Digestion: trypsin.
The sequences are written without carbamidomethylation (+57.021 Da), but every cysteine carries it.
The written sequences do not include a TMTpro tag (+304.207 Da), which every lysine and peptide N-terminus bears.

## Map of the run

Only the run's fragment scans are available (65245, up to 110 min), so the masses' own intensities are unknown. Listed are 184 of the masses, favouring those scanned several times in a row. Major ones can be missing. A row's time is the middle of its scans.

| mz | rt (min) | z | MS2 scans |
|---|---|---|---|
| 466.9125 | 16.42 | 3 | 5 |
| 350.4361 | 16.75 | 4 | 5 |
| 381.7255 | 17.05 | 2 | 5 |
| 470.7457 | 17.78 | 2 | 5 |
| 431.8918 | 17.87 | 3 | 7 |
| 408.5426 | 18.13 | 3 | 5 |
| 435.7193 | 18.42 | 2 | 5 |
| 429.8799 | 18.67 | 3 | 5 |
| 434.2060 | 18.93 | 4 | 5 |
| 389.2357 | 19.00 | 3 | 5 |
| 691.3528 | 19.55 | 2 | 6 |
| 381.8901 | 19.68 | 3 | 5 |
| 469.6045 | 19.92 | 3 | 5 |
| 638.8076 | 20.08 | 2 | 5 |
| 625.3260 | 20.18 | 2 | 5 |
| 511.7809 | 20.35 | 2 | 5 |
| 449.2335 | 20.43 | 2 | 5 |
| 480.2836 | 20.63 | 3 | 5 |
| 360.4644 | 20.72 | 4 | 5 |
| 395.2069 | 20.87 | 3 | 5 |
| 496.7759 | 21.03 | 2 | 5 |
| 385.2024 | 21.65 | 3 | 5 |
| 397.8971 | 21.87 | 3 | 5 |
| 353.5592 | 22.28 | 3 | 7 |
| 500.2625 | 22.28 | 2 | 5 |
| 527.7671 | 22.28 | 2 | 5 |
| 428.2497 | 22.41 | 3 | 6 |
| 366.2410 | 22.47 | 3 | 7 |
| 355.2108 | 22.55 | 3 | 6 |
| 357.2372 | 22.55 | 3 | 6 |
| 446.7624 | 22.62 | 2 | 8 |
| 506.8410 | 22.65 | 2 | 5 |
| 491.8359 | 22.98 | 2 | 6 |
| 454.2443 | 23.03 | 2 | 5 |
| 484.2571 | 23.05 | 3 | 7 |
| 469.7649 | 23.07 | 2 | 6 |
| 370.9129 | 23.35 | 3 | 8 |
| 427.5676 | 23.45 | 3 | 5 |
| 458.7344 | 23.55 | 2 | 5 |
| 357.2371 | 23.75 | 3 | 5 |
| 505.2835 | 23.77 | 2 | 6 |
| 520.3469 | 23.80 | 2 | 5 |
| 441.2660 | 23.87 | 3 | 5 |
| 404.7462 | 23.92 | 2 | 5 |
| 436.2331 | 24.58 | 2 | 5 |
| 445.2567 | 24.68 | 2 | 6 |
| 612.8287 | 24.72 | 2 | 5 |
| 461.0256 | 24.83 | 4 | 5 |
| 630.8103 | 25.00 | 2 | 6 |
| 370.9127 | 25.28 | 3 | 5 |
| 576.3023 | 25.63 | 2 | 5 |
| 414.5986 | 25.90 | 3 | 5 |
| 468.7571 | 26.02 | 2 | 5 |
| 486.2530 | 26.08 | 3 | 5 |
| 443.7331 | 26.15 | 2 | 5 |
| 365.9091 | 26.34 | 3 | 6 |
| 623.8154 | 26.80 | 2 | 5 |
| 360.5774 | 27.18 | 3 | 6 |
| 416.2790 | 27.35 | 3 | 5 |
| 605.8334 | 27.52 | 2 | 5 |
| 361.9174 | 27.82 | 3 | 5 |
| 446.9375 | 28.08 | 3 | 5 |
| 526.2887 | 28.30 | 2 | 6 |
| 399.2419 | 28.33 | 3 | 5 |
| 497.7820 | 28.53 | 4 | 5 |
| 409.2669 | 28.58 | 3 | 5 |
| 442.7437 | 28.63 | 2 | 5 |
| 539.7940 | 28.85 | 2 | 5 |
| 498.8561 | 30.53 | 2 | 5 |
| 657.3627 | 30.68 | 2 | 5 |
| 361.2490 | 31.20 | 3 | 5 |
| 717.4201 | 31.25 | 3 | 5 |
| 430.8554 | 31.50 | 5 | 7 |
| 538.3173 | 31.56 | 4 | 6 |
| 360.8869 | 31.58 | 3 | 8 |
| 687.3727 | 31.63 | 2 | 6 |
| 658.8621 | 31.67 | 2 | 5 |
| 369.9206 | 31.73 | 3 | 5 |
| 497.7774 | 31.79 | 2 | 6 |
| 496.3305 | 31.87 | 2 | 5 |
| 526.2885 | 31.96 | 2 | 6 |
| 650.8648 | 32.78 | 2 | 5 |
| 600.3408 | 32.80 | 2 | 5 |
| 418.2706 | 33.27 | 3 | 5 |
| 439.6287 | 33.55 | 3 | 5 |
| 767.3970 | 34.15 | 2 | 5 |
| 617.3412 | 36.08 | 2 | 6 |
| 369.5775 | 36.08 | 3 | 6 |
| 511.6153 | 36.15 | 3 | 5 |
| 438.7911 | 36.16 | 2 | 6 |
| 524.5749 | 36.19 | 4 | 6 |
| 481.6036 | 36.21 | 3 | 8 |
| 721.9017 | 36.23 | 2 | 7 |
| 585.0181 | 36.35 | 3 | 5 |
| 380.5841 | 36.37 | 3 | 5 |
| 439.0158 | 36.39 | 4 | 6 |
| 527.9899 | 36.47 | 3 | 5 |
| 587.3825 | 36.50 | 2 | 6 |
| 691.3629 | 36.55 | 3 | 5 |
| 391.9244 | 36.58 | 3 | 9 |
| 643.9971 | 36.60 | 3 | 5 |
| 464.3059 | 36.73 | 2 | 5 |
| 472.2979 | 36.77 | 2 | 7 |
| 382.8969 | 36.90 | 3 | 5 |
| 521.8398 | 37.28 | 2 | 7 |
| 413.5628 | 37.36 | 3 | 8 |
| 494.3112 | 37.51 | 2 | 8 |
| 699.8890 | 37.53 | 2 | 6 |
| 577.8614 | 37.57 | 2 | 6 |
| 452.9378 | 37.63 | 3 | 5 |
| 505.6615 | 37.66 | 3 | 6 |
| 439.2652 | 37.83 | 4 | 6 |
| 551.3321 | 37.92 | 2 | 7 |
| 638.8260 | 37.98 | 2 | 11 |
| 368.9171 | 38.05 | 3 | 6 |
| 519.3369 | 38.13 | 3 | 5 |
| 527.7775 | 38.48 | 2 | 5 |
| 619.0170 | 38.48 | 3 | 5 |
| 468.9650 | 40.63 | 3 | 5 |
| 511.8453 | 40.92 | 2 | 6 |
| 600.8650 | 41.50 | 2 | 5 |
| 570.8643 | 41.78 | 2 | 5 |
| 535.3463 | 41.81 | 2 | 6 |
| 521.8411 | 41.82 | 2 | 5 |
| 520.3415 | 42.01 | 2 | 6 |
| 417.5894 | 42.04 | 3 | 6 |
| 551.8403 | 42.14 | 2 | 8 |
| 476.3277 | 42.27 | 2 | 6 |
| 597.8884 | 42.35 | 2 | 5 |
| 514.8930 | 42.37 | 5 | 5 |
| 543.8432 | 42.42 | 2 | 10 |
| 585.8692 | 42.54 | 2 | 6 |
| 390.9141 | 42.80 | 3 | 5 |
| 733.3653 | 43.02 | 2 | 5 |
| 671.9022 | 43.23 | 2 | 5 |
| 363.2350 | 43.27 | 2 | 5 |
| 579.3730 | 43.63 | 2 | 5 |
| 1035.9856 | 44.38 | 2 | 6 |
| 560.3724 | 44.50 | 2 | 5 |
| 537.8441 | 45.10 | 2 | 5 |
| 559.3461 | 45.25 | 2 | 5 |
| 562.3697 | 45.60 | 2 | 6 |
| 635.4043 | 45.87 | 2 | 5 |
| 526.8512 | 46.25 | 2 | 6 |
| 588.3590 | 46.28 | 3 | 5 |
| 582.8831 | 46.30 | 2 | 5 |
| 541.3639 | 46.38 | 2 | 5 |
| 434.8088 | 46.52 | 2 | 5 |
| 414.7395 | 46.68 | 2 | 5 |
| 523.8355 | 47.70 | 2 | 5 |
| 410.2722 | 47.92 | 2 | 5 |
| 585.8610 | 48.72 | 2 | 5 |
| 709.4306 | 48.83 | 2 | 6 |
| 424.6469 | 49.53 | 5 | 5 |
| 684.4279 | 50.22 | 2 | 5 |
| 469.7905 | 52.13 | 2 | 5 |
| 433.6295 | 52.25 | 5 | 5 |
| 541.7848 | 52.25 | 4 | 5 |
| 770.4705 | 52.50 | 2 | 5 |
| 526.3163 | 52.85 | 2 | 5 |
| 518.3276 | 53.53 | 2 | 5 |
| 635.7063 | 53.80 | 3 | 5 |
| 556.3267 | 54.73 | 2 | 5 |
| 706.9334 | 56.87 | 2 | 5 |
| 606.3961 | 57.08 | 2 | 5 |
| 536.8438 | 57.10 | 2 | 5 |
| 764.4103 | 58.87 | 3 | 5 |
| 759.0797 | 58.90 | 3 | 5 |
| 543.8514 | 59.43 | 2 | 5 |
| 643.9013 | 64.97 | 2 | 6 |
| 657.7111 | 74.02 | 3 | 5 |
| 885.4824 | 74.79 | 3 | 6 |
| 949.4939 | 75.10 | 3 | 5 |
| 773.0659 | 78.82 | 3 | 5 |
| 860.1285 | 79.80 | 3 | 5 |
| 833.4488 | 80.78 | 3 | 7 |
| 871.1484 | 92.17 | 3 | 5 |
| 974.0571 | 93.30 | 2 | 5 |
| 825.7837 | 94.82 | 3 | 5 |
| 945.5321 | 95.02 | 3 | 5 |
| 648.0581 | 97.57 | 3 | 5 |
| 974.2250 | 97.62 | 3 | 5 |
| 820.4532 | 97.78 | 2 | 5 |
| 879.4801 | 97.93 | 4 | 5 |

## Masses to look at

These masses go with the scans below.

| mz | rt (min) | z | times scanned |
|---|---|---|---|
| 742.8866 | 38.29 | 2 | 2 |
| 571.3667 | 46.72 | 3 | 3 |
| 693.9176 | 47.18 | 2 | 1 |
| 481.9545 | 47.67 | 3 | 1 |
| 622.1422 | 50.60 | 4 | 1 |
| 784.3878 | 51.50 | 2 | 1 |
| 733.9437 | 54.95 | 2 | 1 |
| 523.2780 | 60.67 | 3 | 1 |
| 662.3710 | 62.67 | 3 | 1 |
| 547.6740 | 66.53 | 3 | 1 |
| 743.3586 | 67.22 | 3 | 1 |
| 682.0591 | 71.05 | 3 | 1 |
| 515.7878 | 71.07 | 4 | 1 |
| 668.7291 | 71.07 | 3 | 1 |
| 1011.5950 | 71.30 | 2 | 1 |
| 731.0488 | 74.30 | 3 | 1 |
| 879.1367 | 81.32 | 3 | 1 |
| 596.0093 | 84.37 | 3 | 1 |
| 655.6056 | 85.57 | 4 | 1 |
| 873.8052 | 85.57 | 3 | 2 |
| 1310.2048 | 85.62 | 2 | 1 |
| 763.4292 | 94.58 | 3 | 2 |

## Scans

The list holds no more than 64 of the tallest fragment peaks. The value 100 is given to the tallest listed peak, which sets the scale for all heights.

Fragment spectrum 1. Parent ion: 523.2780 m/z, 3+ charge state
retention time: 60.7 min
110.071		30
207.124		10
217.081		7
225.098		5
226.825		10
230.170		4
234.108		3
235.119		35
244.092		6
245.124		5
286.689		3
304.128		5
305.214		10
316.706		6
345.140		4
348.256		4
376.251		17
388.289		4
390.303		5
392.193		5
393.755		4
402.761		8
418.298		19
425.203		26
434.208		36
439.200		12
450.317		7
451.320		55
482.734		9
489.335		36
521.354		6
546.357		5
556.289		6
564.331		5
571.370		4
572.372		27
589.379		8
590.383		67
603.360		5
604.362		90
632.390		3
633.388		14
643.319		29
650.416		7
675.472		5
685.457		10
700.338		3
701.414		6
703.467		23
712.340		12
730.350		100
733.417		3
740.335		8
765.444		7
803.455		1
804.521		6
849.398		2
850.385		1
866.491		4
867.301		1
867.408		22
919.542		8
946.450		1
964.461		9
Peptide call: ALDPHSSFFSR
P(correct): 0.99
Interpreted peaks: 110.071 -> Imm-H; 207.124 -> internal-PH-CO; 225.098 -> internal-HS; 235.119 -> internal-PH; 245.124 -> y2-NH3; 305.214 -> tag ion; 348.256 -> a1; 376.251 -> b1; 392.193 -> y3-NH3; 425.203 -> y7-H2O(2+); 434.208 -> y7(2+); 482.734 -> y8(2+); 489.335 -> b2; 556.289 -> y4; 604.362 -> b3; 643.319 -> y5; 701.414 -> b4; 712.340 -> y6-H2O; 730.350 -> y6; 849.398 -> y7-H2O; 850.385 -> y7-NH3; 867.408 -> y7; 946.450 -> y8-H2O; 964.461 -> y8

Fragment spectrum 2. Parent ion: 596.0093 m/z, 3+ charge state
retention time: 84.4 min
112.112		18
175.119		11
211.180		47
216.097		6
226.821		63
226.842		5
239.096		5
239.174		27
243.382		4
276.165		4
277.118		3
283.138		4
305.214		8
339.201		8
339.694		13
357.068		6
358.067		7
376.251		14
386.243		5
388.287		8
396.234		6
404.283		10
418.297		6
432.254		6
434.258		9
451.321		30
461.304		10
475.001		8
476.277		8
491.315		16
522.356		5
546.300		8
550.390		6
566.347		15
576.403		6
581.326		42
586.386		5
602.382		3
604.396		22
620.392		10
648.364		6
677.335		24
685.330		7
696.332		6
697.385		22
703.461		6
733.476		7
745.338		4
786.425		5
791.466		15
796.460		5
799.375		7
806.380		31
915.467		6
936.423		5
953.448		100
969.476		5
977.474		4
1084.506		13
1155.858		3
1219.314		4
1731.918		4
Peptide call: EFPLQAVMDK
P(correct): 0.99
Interpreted peaks: 305.214 -> tag ion; 434.258 -> b1; 451.321 -> y1; 566.347 -> y2; 581.326 -> b2; 697.385 -> y3; 791.466 -> b4; 796.460 -> y4

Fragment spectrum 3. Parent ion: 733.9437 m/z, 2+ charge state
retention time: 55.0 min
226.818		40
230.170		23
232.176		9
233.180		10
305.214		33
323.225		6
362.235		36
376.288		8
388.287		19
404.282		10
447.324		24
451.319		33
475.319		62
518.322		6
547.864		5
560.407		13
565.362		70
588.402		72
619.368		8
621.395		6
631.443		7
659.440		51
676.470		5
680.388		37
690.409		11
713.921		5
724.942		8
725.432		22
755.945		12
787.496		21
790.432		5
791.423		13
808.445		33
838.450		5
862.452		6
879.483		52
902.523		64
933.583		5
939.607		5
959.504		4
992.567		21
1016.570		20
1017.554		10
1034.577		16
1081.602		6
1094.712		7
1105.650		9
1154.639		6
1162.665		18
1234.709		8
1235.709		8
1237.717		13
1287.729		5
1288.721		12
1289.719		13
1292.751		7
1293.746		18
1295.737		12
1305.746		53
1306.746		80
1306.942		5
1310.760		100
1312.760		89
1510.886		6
Peptide call: GLLAQDNK
P(correct): 0.99
Interpreted peaks: 305.214 -> tag ion; 362.235 -> b1; 447.324 -> a2; 451.319 -> y1; 475.319 -> b2; 560.407 -> a3; 565.362 -> y2; 588.402 -> b3; 631.443 -> a4; 659.440 -> b4; 680.388 -> y3; 724.942 -> precursor-H2O(2+); 725.432 -> precursor-NH3(2+); 787.496 -> b5; 790.432 -> y4-H2O; 791.423 -> y4-NH3; 808.445 -> y4; 862.452 -> y5-NH3; 879.483 -> y5; 902.523 -> b6; 992.567 -> y6; 1016.570 -> b7; 1105.650 -> y7
Looks chimeric with: VNTAPGDFPGGKK/3 at m/z 734.10, with 518.322 -> b2; 619.368 -> b3; 690.409 -> b4; 959.504 -> b7; 1094.712 -> y5; 1510.886 -> y9

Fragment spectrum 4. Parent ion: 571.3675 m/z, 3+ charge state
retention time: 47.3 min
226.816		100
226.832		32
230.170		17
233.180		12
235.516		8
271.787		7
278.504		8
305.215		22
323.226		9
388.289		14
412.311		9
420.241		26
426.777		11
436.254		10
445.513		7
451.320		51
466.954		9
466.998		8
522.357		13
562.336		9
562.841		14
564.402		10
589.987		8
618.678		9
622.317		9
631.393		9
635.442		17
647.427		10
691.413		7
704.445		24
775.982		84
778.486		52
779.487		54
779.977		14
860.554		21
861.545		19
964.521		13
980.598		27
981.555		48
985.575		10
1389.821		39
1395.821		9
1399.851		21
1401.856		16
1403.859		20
Peptide call: KDPQLAK
P(correct): 0.35
Close rivals: N(+0.98)KPQALK - 0.25
Interpreted peaks (first sequence): 305.215 -> tag ion; 426.777 -> b2(2+); 451.320 -> y1; 522.357 -> y2; 631.393 -> b6(2+); 635.442 -> y3; 860.554 -> y5

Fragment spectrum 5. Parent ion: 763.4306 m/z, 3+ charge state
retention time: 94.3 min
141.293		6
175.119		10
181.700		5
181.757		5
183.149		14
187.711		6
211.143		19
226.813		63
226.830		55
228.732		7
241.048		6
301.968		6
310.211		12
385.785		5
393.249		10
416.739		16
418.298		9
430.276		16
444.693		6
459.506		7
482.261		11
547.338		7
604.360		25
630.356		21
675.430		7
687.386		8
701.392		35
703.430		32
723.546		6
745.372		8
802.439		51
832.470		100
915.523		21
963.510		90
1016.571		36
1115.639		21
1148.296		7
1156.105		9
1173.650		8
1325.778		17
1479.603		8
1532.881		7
Peptide call: LEGVEMPLVTLTAAEALAR
P(correct): 0.99
Interpreted peaks: 175.119 -> y1; 183.149 -> internal-PL-CO; 211.143 -> internal-PL; 310.211 -> internal-PLV; 418.298 -> b1; 430.276 -> y4; 547.338 -> b2; 604.360 -> b3; 630.356 -> y6; 675.430 -> a4; 701.392 -> y7; 703.430 -> b4; 802.439 -> y8; 832.470 -> b5; 915.523 -> y9; 963.510 -> b6; 1016.571 -> y10; 1115.639 -> y11; 1173.650 -> b8; 1325.778 -> y13

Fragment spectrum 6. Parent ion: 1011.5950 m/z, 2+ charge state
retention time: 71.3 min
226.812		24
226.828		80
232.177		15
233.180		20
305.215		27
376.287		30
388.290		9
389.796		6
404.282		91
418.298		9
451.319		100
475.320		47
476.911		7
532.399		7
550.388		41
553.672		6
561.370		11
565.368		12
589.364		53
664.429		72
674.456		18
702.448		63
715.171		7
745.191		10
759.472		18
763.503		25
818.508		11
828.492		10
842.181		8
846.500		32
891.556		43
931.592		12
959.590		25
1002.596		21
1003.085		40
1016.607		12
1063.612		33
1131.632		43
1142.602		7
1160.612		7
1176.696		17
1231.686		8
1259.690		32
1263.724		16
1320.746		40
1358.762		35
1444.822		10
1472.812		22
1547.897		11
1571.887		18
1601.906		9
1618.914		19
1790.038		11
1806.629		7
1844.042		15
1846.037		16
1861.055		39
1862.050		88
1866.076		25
Peptide call: VANLGSLGDQVNVK
P(correct): 0.99
Interpreted peaks: 305.215 -> tag ion; 376.287 -> a1; 404.282 -> b1; 451.319 -> y1; 475.320 -> b2; 550.388 -> y2; 561.370 -> a3; 589.364 -> b3; 664.429 -> y3; 674.456 -> a4; 702.448 -> b4; 759.472 -> b5; 763.503 -> y4; 818.508 -> a6; 828.492 -> b6-H2O; 846.500 -> b6; 891.556 -> y5; 931.592 -> a7; 959.590 -> b7; 1002.596 -> precursor-H2O(2+); 1003.085 -> precursor-NH3(2+); 1016.607 -> b8; 1063.612 -> y7; 1131.632 -> b9; 1176.696 -> y8; 1259.690 -> b10; 1263.724 -> y9; 1320.746 -> y10; 1358.762 -> b11; 1472.812 -> b12; 1547.897 -> y12; 1571.887 -> b13; 1601.906 -> y13-NH3; 1618.914 -> y13

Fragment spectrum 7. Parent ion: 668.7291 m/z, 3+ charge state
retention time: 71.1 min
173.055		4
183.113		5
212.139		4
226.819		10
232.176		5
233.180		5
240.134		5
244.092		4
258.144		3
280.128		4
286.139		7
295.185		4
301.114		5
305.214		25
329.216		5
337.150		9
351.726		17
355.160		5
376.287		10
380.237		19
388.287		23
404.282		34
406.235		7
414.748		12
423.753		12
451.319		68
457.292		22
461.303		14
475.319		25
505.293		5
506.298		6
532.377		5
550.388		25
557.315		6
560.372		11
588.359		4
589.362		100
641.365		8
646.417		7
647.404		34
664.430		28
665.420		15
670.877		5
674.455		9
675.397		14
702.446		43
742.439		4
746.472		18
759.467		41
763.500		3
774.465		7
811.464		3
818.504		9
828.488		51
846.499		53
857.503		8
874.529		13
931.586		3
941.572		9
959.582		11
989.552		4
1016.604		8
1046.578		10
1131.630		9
Compared with scan 6, the neutral mass is about 18.01 Da lighter. The peaks in common include scan 6's b5, b6, b7, b8, y1, y2, y3 and y4.
Peptide call: VANLGSLGD(-18.01)QVNVK
P(correct): 0.90
Interpreted peaks: 240.134 -> internal-LGS-H2O; 258.144 -> internal-LGS; 305.214 -> tag ion; 355.160 -> internal-SLGD(-18.01); 376.287 -> a1; 404.282 -> b1; 451.319 -> y1; 475.319 -> b2; 532.377 -> y2-H2O; 550.388 -> y2; 589.362 -> b3; 646.417 -> y3-H2O; 647.404 -> y3-NH3; 664.430 -> y3; 674.455 -> a4; 702.446 -> b4; 742.439 -> b5-NH3; 746.472 -> y4-NH3; 759.467 -> b5; 763.500 -> y4; 818.504 -> a6; 828.488 -> b6-H2O; 846.499 -> b6; 874.529 -> y5-NH3; 931.586 -> a7; 941.572 -> b7-H2O; 959.582 -> b7; 1016.604 -> b8

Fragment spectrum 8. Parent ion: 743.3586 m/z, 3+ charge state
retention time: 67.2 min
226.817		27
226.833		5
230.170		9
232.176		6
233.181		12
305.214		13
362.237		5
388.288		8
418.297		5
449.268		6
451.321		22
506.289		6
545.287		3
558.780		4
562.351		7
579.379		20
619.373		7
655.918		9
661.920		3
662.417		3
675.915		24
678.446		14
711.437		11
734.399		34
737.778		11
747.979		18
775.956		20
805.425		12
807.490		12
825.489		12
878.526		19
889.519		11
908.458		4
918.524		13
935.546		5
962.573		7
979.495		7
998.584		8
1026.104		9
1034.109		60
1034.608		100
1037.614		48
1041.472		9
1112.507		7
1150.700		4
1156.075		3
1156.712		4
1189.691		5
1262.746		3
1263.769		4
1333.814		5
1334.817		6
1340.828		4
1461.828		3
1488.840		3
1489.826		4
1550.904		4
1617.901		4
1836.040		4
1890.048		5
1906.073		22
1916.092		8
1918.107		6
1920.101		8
Peptide call: ISGWCAHAFEQYANNR
P(correct): 0.90
Interpreted peaks: 305.214 -> tag ion; 418.297 -> b1; 558.780 -> b7(2+); 562.351 -> b3; 908.458 -> b5; 979.495 -> b6; 1041.472 -> y8; 1112.507 -> y9
Looks chimeric with: GSGIDALKAEVQK/3 at m/z 743.45, with 449.268 -> b2; 451.321 -> y1; 506.289 -> b3; 579.379 -> y2; 619.373 -> b4; 678.446 -> y3; 734.399 -> b5; 807.490 -> y4; 878.526 -> y5; 918.524 -> b7; 1550.904 -> b10

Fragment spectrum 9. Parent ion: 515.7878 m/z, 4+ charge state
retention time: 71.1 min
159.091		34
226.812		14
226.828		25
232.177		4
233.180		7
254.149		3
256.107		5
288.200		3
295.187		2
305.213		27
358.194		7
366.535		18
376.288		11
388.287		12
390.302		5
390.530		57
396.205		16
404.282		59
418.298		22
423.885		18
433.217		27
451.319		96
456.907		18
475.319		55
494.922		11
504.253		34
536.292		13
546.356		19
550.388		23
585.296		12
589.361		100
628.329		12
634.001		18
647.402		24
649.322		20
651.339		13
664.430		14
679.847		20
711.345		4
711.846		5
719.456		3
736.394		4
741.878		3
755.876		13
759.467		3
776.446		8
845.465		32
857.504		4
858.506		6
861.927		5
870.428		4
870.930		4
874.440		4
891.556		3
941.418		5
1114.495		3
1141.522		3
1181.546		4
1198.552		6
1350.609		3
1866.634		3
Against scan 6, the neutral mass is about 37.95 Da heavier. Recurring here: that scan's b1, b2, b3, b5, y1, y2, y3 and y5.
Peptide call: VANLGSLGDQVNVK and a calcium ion in place of two protons (+37.947 Da), position not fixed by the fragments
P(correct): 0.90
Interpreted peaks: 305.213 -> tag ion; 376.288 -> a1; 404.282 -> b1; 451.319 -> y1; 475.319 -> b2; 550.388 -> y2; 589.361 -> b3; 647.402 -> y3-NH3; 651.339 -> y9(2+); 664.430 -> y3; 679.847 -> y10(2+); 736.394 -> y11(2+); 759.467 -> b5; 891.556 -> y5

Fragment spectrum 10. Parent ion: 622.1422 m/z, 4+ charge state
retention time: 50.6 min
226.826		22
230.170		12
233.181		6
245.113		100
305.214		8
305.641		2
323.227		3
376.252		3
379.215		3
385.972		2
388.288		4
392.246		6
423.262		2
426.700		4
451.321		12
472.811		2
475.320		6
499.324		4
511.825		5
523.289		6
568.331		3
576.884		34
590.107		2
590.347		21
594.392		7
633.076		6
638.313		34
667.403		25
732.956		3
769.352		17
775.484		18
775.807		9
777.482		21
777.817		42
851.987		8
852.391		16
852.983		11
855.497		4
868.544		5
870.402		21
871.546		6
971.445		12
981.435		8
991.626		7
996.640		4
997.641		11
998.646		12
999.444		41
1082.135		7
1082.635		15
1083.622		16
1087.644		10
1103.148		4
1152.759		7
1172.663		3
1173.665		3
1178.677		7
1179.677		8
Peptide call: AVDKPVDPATKK
P(correct): 0.99
Interpreted peaks: 305.214 -> tag ion; 376.252 -> b1; 423.262 -> y6(3+); 451.321 -> y1; 475.320 -> b2; 511.825 -> b4(2+); 576.884 -> y5(2+); 590.347 -> b3; 667.403 -> b7(2+); 1152.759 -> y5

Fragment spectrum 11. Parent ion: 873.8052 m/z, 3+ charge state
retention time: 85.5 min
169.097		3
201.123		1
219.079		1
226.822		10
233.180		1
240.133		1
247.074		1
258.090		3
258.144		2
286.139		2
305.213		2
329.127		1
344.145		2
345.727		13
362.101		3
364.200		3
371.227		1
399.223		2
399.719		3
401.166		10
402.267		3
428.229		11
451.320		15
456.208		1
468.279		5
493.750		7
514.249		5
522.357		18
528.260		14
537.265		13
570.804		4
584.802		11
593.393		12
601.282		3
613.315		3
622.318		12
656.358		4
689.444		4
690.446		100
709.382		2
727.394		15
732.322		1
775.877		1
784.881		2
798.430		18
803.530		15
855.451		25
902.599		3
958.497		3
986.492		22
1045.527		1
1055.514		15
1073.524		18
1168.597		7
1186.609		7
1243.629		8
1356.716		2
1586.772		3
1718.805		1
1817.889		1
Peptide call: YSTAAGMSIGIDDMVIPAAK
P(correct): 0.99
Interpreted peaks: 169.097 -> internal-PA; 201.123 -> internal-SI; 219.079 -> internal-MS; 240.133 -> internal-PAA; 247.074 -> internal-DM; 258.144 -> internal-SIG; 286.139 -> internal-GID; 305.213 -> tag ion; 344.145 -> internal-IDD; 345.727 -> y4(2+); 362.101 -> internal-DDM; 371.227 -> internal-SIGI; 399.223 -> internal-IGID; 401.166 -> internal-GIDD; 402.267 -> y5(2+); 451.320 -> y1; 468.279 -> b1; 522.357 -> y2; 593.393 -> y3; 656.358 -> b3; 690.446 -> y4; 709.382 -> b4-H2O; 727.394 -> b4; 798.430 -> b5; 803.530 -> y5; 855.451 -> b6; 902.599 -> y6; 958.497 -> a7; 986.492 -> b7; 1045.527 -> a8; 1055.514 -> b8-H2O; 1073.524 -> b8; 1168.597 -> b9-H2O; 1186.609 -> b9; 1243.629 -> b10; 1356.716 -> b11; 1586.772 -> b13

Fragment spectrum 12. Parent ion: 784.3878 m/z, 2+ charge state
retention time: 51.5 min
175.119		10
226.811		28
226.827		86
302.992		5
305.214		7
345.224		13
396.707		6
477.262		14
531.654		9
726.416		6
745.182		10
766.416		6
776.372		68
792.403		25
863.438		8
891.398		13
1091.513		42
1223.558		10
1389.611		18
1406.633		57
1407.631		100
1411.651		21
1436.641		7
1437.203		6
Peptide call: GDSLDACAELGR
P(correct): 0.99
Interpreted peaks: 175.119 -> y1; 305.214 -> tag ion; 345.224 -> y3; 477.262 -> b2; 776.372 -> y7; 792.403 -> b5; 863.438 -> b6; 891.398 -> y8; 1091.513 -> y10; 1223.558 -> b9

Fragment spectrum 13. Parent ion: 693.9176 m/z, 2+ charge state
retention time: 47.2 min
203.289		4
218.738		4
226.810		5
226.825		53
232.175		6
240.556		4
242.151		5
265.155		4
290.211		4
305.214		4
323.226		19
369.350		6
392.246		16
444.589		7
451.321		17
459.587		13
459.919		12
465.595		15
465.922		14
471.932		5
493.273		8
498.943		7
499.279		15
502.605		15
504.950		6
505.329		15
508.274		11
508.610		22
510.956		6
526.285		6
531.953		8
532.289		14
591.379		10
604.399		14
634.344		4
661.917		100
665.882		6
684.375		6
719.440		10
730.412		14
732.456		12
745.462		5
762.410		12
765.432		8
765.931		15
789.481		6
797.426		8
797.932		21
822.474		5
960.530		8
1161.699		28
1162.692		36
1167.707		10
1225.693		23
Peptide call: SLVQGM(+15.99)K
P(correct): 0.90
Interpreted peaks: 305.214 -> tag ion; 392.246 -> b1; 451.321 -> y1; 505.329 -> b2; 591.379 -> y3-CH4SO; 604.399 -> b3; 661.917 -> precursor-CH4SO(2+); 719.440 -> y4-CH4SO; 732.456 -> b4; 789.481 -> b5

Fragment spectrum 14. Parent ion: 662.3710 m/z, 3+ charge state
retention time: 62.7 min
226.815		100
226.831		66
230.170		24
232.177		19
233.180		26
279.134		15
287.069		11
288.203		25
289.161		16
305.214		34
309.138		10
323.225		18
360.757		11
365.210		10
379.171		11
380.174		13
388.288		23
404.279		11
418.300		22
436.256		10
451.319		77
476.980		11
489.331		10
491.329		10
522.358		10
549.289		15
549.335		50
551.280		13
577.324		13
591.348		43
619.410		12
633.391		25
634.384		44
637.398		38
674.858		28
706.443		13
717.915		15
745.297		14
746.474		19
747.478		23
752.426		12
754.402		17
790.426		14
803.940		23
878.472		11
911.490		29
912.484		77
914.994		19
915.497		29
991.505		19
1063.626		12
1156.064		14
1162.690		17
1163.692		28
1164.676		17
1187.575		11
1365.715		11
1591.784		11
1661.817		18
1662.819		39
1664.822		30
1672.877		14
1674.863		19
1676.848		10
Peptide call: MDSYKDWK
P(correct): 0.80
Interpreted peaks: 305.214 -> tag ion; 436.256 -> b1; 451.319 -> y1; 551.280 -> b2; 637.398 -> y2; 674.858 -> b6(2+); 717.915 -> y6(2+); 752.426 -> y3

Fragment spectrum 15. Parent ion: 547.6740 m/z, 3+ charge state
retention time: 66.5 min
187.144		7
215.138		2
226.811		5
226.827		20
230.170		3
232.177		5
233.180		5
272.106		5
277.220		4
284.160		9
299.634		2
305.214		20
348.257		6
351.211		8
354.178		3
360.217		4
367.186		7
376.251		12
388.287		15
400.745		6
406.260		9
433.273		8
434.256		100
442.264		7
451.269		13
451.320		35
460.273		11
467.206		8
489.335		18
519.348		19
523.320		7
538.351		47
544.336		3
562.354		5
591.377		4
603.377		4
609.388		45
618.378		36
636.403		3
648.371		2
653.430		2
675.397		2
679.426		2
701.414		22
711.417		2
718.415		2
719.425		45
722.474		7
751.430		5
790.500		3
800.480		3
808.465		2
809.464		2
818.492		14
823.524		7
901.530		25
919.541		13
Peptide call: ALETVTIASK
P(correct): 0.99
Interpreted peaks: 187.144 -> internal-TI-CO; 215.138 -> internal-TI; 305.214 -> tag ion; 348.257 -> a1; 376.251 -> b1; 451.320 -> y1; 489.335 -> b2; 538.351 -> y2; 591.377 -> y3-H2O; 609.388 -> y3; 618.378 -> b3; 701.414 -> b4-H2O; 719.425 -> b4; 722.474 -> y4; 790.500 -> a5; 800.480 -> b5-H2O; 818.492 -> b5; 823.524 -> y5; 901.530 -> b6-H2O; 919.541 -> b6

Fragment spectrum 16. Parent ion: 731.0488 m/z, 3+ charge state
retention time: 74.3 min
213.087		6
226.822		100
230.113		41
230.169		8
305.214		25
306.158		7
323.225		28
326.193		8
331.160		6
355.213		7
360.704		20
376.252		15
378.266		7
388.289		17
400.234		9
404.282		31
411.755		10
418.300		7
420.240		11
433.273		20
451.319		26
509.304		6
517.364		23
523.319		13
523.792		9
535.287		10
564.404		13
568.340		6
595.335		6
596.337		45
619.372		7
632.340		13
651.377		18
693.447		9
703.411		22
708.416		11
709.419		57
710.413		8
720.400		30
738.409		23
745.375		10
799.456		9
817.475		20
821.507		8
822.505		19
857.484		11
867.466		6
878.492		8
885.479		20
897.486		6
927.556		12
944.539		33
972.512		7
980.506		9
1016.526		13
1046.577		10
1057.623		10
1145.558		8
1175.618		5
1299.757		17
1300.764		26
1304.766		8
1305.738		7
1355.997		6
Peptide call: AFQSFMEPADKTPN
P(correct): 0.99
Interpreted peaks: 213.087 -> y2-NH3; 230.113 -> y2; 305.214 -> tag ion; 331.160 -> y3; 376.252 -> b1; 523.319 -> b2; 523.792 -> y7(2+); 619.372 -> internal-ADK; 651.377 -> b3; 710.413 -> a4; 720.400 -> b4-H2O; 738.409 -> b4; 817.475 -> internal-PADKT; 857.484 -> a5; 867.466 -> b5-H2O; 878.492 -> y5; 885.479 -> b5; 972.512 -> b12-H2O(2+); 1016.526 -> b6; 1046.577 -> y7; 1145.558 -> b7; 1175.618 -> y8

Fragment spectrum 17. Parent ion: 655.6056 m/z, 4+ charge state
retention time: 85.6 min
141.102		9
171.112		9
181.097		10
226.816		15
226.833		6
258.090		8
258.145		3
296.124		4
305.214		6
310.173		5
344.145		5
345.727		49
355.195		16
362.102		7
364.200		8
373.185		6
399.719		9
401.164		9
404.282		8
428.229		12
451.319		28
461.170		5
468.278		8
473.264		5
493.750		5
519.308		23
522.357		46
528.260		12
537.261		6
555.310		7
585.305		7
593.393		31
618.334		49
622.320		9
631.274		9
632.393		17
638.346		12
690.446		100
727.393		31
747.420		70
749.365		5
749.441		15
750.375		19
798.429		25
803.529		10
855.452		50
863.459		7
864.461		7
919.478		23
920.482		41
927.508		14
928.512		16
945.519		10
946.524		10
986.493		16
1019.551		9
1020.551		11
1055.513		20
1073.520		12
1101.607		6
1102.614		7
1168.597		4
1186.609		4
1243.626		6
Same neutral mass as scan 11, in a different charge state and at about the same time. Shared peaks include scan 11's b9, b10, y1, y2, y3, y4, y4(2+) and y5.
Peptide call: YSTAAGMSIGIDDMVIPAAK
P(correct): 0.99
Interpreted peaks: 171.112 -> internal-IG; 258.145 -> internal-SIG; 305.214 -> tag ion; 344.145 -> internal-IDD; 345.727 -> y4(2+); 362.102 -> internal-DDM; 401.164 -> internal-GIDD; 451.319 -> y1; 461.170 -> internal-DDMV; 468.278 -> b1; 522.357 -> y2; 555.310 -> b2; 593.393 -> y3; 638.346 -> b3-H2O; 690.446 -> y4; 727.393 -> b4; 798.429 -> b5; 803.529 -> y5; 855.452 -> b6; 986.493 -> b7; 1055.513 -> b8-H2O; 1073.520 -> b8; 1168.597 -> b9-H2O; 1186.609 -> b9; 1243.626 -> b10
Looks chimeric with: VDIDPTVGLMPFQAR/3 at m/z 655.03, with 519.308 -> b2; 618.334 -> y5; 632.393 -> b3; 747.420 -> b4; 919.478 -> y8; 945.519 -> b6; 1101.607 -> b8

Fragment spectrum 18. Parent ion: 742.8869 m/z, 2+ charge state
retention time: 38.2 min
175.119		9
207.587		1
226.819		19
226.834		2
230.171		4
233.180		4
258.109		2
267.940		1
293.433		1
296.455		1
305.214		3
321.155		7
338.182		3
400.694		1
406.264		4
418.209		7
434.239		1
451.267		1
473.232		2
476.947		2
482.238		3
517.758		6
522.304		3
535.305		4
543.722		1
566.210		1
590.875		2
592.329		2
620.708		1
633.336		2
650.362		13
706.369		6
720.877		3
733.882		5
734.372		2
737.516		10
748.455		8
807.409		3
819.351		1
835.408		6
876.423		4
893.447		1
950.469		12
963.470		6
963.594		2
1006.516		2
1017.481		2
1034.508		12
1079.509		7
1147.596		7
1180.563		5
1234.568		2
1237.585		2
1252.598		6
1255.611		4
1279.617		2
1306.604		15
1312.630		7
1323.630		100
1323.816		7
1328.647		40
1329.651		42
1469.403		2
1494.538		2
Peptide call: TEGNEQAIYR
P(correct): 0.99
Interpreted peaks: 175.119 -> y1; 305.214 -> tag ion; 321.155 -> y2-NH3; 338.182 -> y2; 406.264 -> b1; 434.239 -> y3-NH3; 451.267 -> y3; 522.304 -> y4; 535.305 -> b2; 592.329 -> b3; 633.336 -> y5-NH3; 650.362 -> y5; 706.369 -> b4; 733.882 -> precursor-H2O(2+); 734.372 -> precursor-NH3(2+); 835.408 -> b5; 876.423 -> y7-NH3; 893.447 -> y7; 950.469 -> y8; 963.470 -> b6; 1006.516 -> a7; 1017.481 -> b7-NH3; 1034.508 -> b7; 1079.509 -> y9; 1147.596 -> b8

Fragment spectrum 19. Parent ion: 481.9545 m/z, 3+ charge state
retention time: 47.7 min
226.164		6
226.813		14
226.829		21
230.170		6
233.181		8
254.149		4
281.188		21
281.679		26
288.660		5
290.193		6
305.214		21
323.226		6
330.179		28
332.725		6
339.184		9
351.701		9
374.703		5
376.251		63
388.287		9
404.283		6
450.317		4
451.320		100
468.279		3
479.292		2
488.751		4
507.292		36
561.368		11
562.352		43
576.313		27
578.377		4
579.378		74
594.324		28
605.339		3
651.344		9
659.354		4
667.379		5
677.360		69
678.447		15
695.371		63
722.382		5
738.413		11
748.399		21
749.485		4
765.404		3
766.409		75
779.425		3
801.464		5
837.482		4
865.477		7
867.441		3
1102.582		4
Peptide call: AMSTAVQK
P(correct): 0.99
Interpreted peaks: 226.164 -> y1(2+); 281.679 -> y2-NH3(2+); 290.193 -> y2(2+); 305.214 -> tag ion; 376.251 -> b1; 451.320 -> y1; 507.292 -> b2; 561.368 -> y2-H2O; 562.352 -> y2-NH3; 576.313 -> b3-H2O; 579.378 -> y2; 594.324 -> b3; 667.379 -> a4; 677.360 -> b4-H2O; 678.447 -> y3; 695.371 -> b4; 738.413 -> a5; 748.399 -> b5-H2O; 749.485 -> y4; 766.409 -> b5; 837.482 -> a6; 865.477 -> b6

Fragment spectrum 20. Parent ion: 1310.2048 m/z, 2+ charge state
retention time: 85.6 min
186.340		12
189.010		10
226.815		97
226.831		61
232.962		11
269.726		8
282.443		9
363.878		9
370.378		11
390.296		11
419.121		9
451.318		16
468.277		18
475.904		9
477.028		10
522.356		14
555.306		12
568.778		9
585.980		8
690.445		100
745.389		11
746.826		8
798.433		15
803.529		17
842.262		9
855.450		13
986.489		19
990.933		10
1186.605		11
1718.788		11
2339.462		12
The same neutral mass as scan 11, at another charge and at about the same time. Recurring here: scan 11's b5, b6, b7, b9, y1, y2, y4 and y5.
Peptide call: YSTAAGMSIGIDDMVIPAAK
P(correct): 0.99
Interpreted peaks: 451.318 -> y1; 468.277 -> b1; 522.356 -> y2; 555.306 -> b2; 690.445 -> y4; 798.433 -> b5; 803.529 -> y5; 855.450 -> b6; 986.489 -> b7; 1186.605 -> b9

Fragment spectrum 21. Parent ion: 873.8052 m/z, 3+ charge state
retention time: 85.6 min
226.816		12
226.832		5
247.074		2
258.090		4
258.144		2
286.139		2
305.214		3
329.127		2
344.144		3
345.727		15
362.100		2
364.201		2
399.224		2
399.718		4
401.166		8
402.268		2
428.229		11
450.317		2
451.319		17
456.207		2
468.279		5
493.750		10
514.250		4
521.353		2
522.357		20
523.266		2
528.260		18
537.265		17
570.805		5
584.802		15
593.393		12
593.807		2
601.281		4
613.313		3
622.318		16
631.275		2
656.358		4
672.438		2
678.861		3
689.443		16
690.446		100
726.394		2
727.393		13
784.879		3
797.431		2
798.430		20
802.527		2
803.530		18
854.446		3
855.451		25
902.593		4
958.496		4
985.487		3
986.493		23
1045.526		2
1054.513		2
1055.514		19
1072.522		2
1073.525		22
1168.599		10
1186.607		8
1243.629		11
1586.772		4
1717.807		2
Same precursor as scan 11 and at about the same time. Shared peaks include that scan's y1, y2, y3, y4, y4(2+), y5, y5(2+) and y6.
Peptide call: YSTAAGMSIGIDDMVIPAAK
P(correct): 0.99
Interpreted peaks: 247.074 -> internal-DM; 258.144 -> internal-SIG; 286.139 -> internal-GID; 305.214 -> tag ion; 344.144 -> internal-IDD; 345.727 -> y4(2+); 362.100 -> internal-DDM; 399.224 -> internal-IGID; 401.166 -> internal-GIDD; 402.268 -> y5(2+); 451.319 -> y1; 468.279 -> b1; 522.357 -> y2; 593.393 -> y3; 656.358 -> b3; 672.438 -> y4-H2O; 690.446 -> y4; 727.393 -> b4; 798.430 -> b5; 803.530 -> y5; 855.451 -> b6; 902.593 -> y6; 958.496 -> a7; 986.493 -> b7; 1045.526 -> a8; 1055.514 -> b8-H2O; 1073.525 -> b8; 1168.599 -> b9-H2O; 1186.607 -> b9; 1243.629 -> b10; 1586.772 -> b13; 1717.807 -> b14

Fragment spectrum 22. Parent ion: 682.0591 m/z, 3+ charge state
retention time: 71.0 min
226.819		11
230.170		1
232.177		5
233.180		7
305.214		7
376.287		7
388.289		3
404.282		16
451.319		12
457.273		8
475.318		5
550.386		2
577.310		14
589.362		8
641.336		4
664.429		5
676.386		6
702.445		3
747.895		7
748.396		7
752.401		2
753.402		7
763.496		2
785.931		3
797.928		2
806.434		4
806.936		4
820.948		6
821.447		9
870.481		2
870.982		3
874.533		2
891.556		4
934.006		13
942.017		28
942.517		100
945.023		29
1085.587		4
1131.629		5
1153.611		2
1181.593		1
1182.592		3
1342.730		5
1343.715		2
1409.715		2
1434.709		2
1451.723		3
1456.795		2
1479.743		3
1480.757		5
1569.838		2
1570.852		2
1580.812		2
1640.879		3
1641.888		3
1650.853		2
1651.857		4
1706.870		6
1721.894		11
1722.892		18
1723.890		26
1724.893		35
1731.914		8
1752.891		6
Compared with scan 6, this peptide measures about 21.98 Da heavier. The peaks in common include that scan's b2, b3, b4, y1, y2, y3, y4 and y5. Moved by the same mass: scan 6's b9 to 1153.611, y7 to 1085.587, y10 to 1342.730, y13 to 1640.879.
Peptide call: VANLGSLGDQVNVK with a sodium ion in place of a proton (+21.982 Da); the site is not settled
P(correct): 0.90
Interpreted peaks: 305.214 -> tag ion; 376.287 -> a1; 404.282 -> b1; 451.319 -> y1; 475.318 -> b2; 550.386 -> y2; 589.362 -> b3; 664.429 -> y3; 676.386 -> precursor-NH3(3+); 702.445 -> b4; 763.496 -> y4; 820.948 -> y13(2+); 821.447 -> y13(2+)+i; 874.533 -> y5-NH3; 891.556 -> y5; 1085.587 -> y7; 1153.611 -> b9; 1342.730 -> y10; 1569.838 -> y12; 1570.852 -> y12+i; 1640.879 -> y13; 1641.888 -> y13+i

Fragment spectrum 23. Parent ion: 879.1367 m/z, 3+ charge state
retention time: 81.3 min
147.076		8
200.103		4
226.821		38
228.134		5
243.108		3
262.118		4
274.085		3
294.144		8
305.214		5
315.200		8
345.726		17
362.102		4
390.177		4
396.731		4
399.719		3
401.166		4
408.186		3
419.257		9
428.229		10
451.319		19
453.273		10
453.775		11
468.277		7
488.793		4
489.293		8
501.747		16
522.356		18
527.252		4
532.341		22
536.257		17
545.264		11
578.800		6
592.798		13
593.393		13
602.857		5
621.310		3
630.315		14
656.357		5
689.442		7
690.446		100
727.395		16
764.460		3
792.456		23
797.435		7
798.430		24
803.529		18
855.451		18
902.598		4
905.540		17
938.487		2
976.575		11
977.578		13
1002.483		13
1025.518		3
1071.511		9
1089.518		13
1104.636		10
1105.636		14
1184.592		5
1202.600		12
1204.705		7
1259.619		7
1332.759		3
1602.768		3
Compared with scan 20, the neutral mass is about 15.99 Da heavier. The peaks in common include scan 20's b1, b5, b6, y1, y2, y4 and y5. Shifted by that mass: that scan's b7 to 1002.483, b9 to 1202.600.
Peptide call: YSTAAGM(+15.99)SIGIDDMVIPAAK
P(correct): 0.99
Interpreted peaks: 200.103 -> internal-AAG; 305.214 -> tag ion; 345.726 -> y4(2+); 362.102 -> internal-DDM; 401.166 -> internal-GIDD; 451.319 -> y1; 468.277 -> b1; 522.356 -> y2; 593.393 -> y3; 656.357 -> b3; 690.446 -> y4; 727.395 -> b4; 798.430 -> b5; 803.529 -> y5; 855.451 -> b6; 902.598 -> y6; 938.487 -> b7-CH4SO; 1002.483 -> b7; 1025.518 -> b8-CH4SO; 1071.511 -> b8-H2O; 1089.518 -> b8; 1184.592 -> b9-H2O; 1202.600 -> b9; 1259.619 -> b10; 1602.768 -> b13

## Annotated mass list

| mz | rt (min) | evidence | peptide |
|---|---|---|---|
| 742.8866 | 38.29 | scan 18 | TEGNEQAIYR |
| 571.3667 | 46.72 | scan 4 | KDPQLAK (only a guess) |
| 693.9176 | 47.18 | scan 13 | SLVQGM(+15.99)K |
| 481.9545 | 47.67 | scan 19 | AMSTAVQK |
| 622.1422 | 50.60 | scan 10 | AVDKPVDPATKK |
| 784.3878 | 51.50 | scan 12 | GDSLDACAELGR |
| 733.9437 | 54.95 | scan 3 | GLLAQDNK |
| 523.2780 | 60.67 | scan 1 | ALDPHSSFFSR |
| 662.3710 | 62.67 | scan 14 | MDSYKDWK (uncertain) |
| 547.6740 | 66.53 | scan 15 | ALETVTIASK |
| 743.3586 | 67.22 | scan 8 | ISGWCAHAFEQYANNR |
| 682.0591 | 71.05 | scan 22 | VANLGSLGDQVNVK with a sodium ion in place of a proton (+21.982 Da) (unlocalised) |
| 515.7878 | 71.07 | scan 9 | VANLGSLGDQVNVK, carrying a calcium ion in place of two protons (+37.947 Da) at an undetermined site |
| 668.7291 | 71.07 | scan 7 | VANLGSLGD(-18.01)QVNVK |
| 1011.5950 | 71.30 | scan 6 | VANLGSLGDQVNVK |
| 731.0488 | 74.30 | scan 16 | AFQSFMEPADKTPN |
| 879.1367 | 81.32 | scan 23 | YSTAAGM(+15.99)SIGIDDMVIPAAK |
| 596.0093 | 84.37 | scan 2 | EFPLQAVMDK |
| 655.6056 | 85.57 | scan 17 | YSTAAGMSIGIDDMVIPAAK |
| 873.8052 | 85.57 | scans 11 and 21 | YSTAAGMSIGIDDMVIPAAK |
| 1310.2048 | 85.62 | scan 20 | YSTAAGMSIGIDDMVIPAAK |
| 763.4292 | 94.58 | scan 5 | LEGVEMPLVTLTAAEALAR |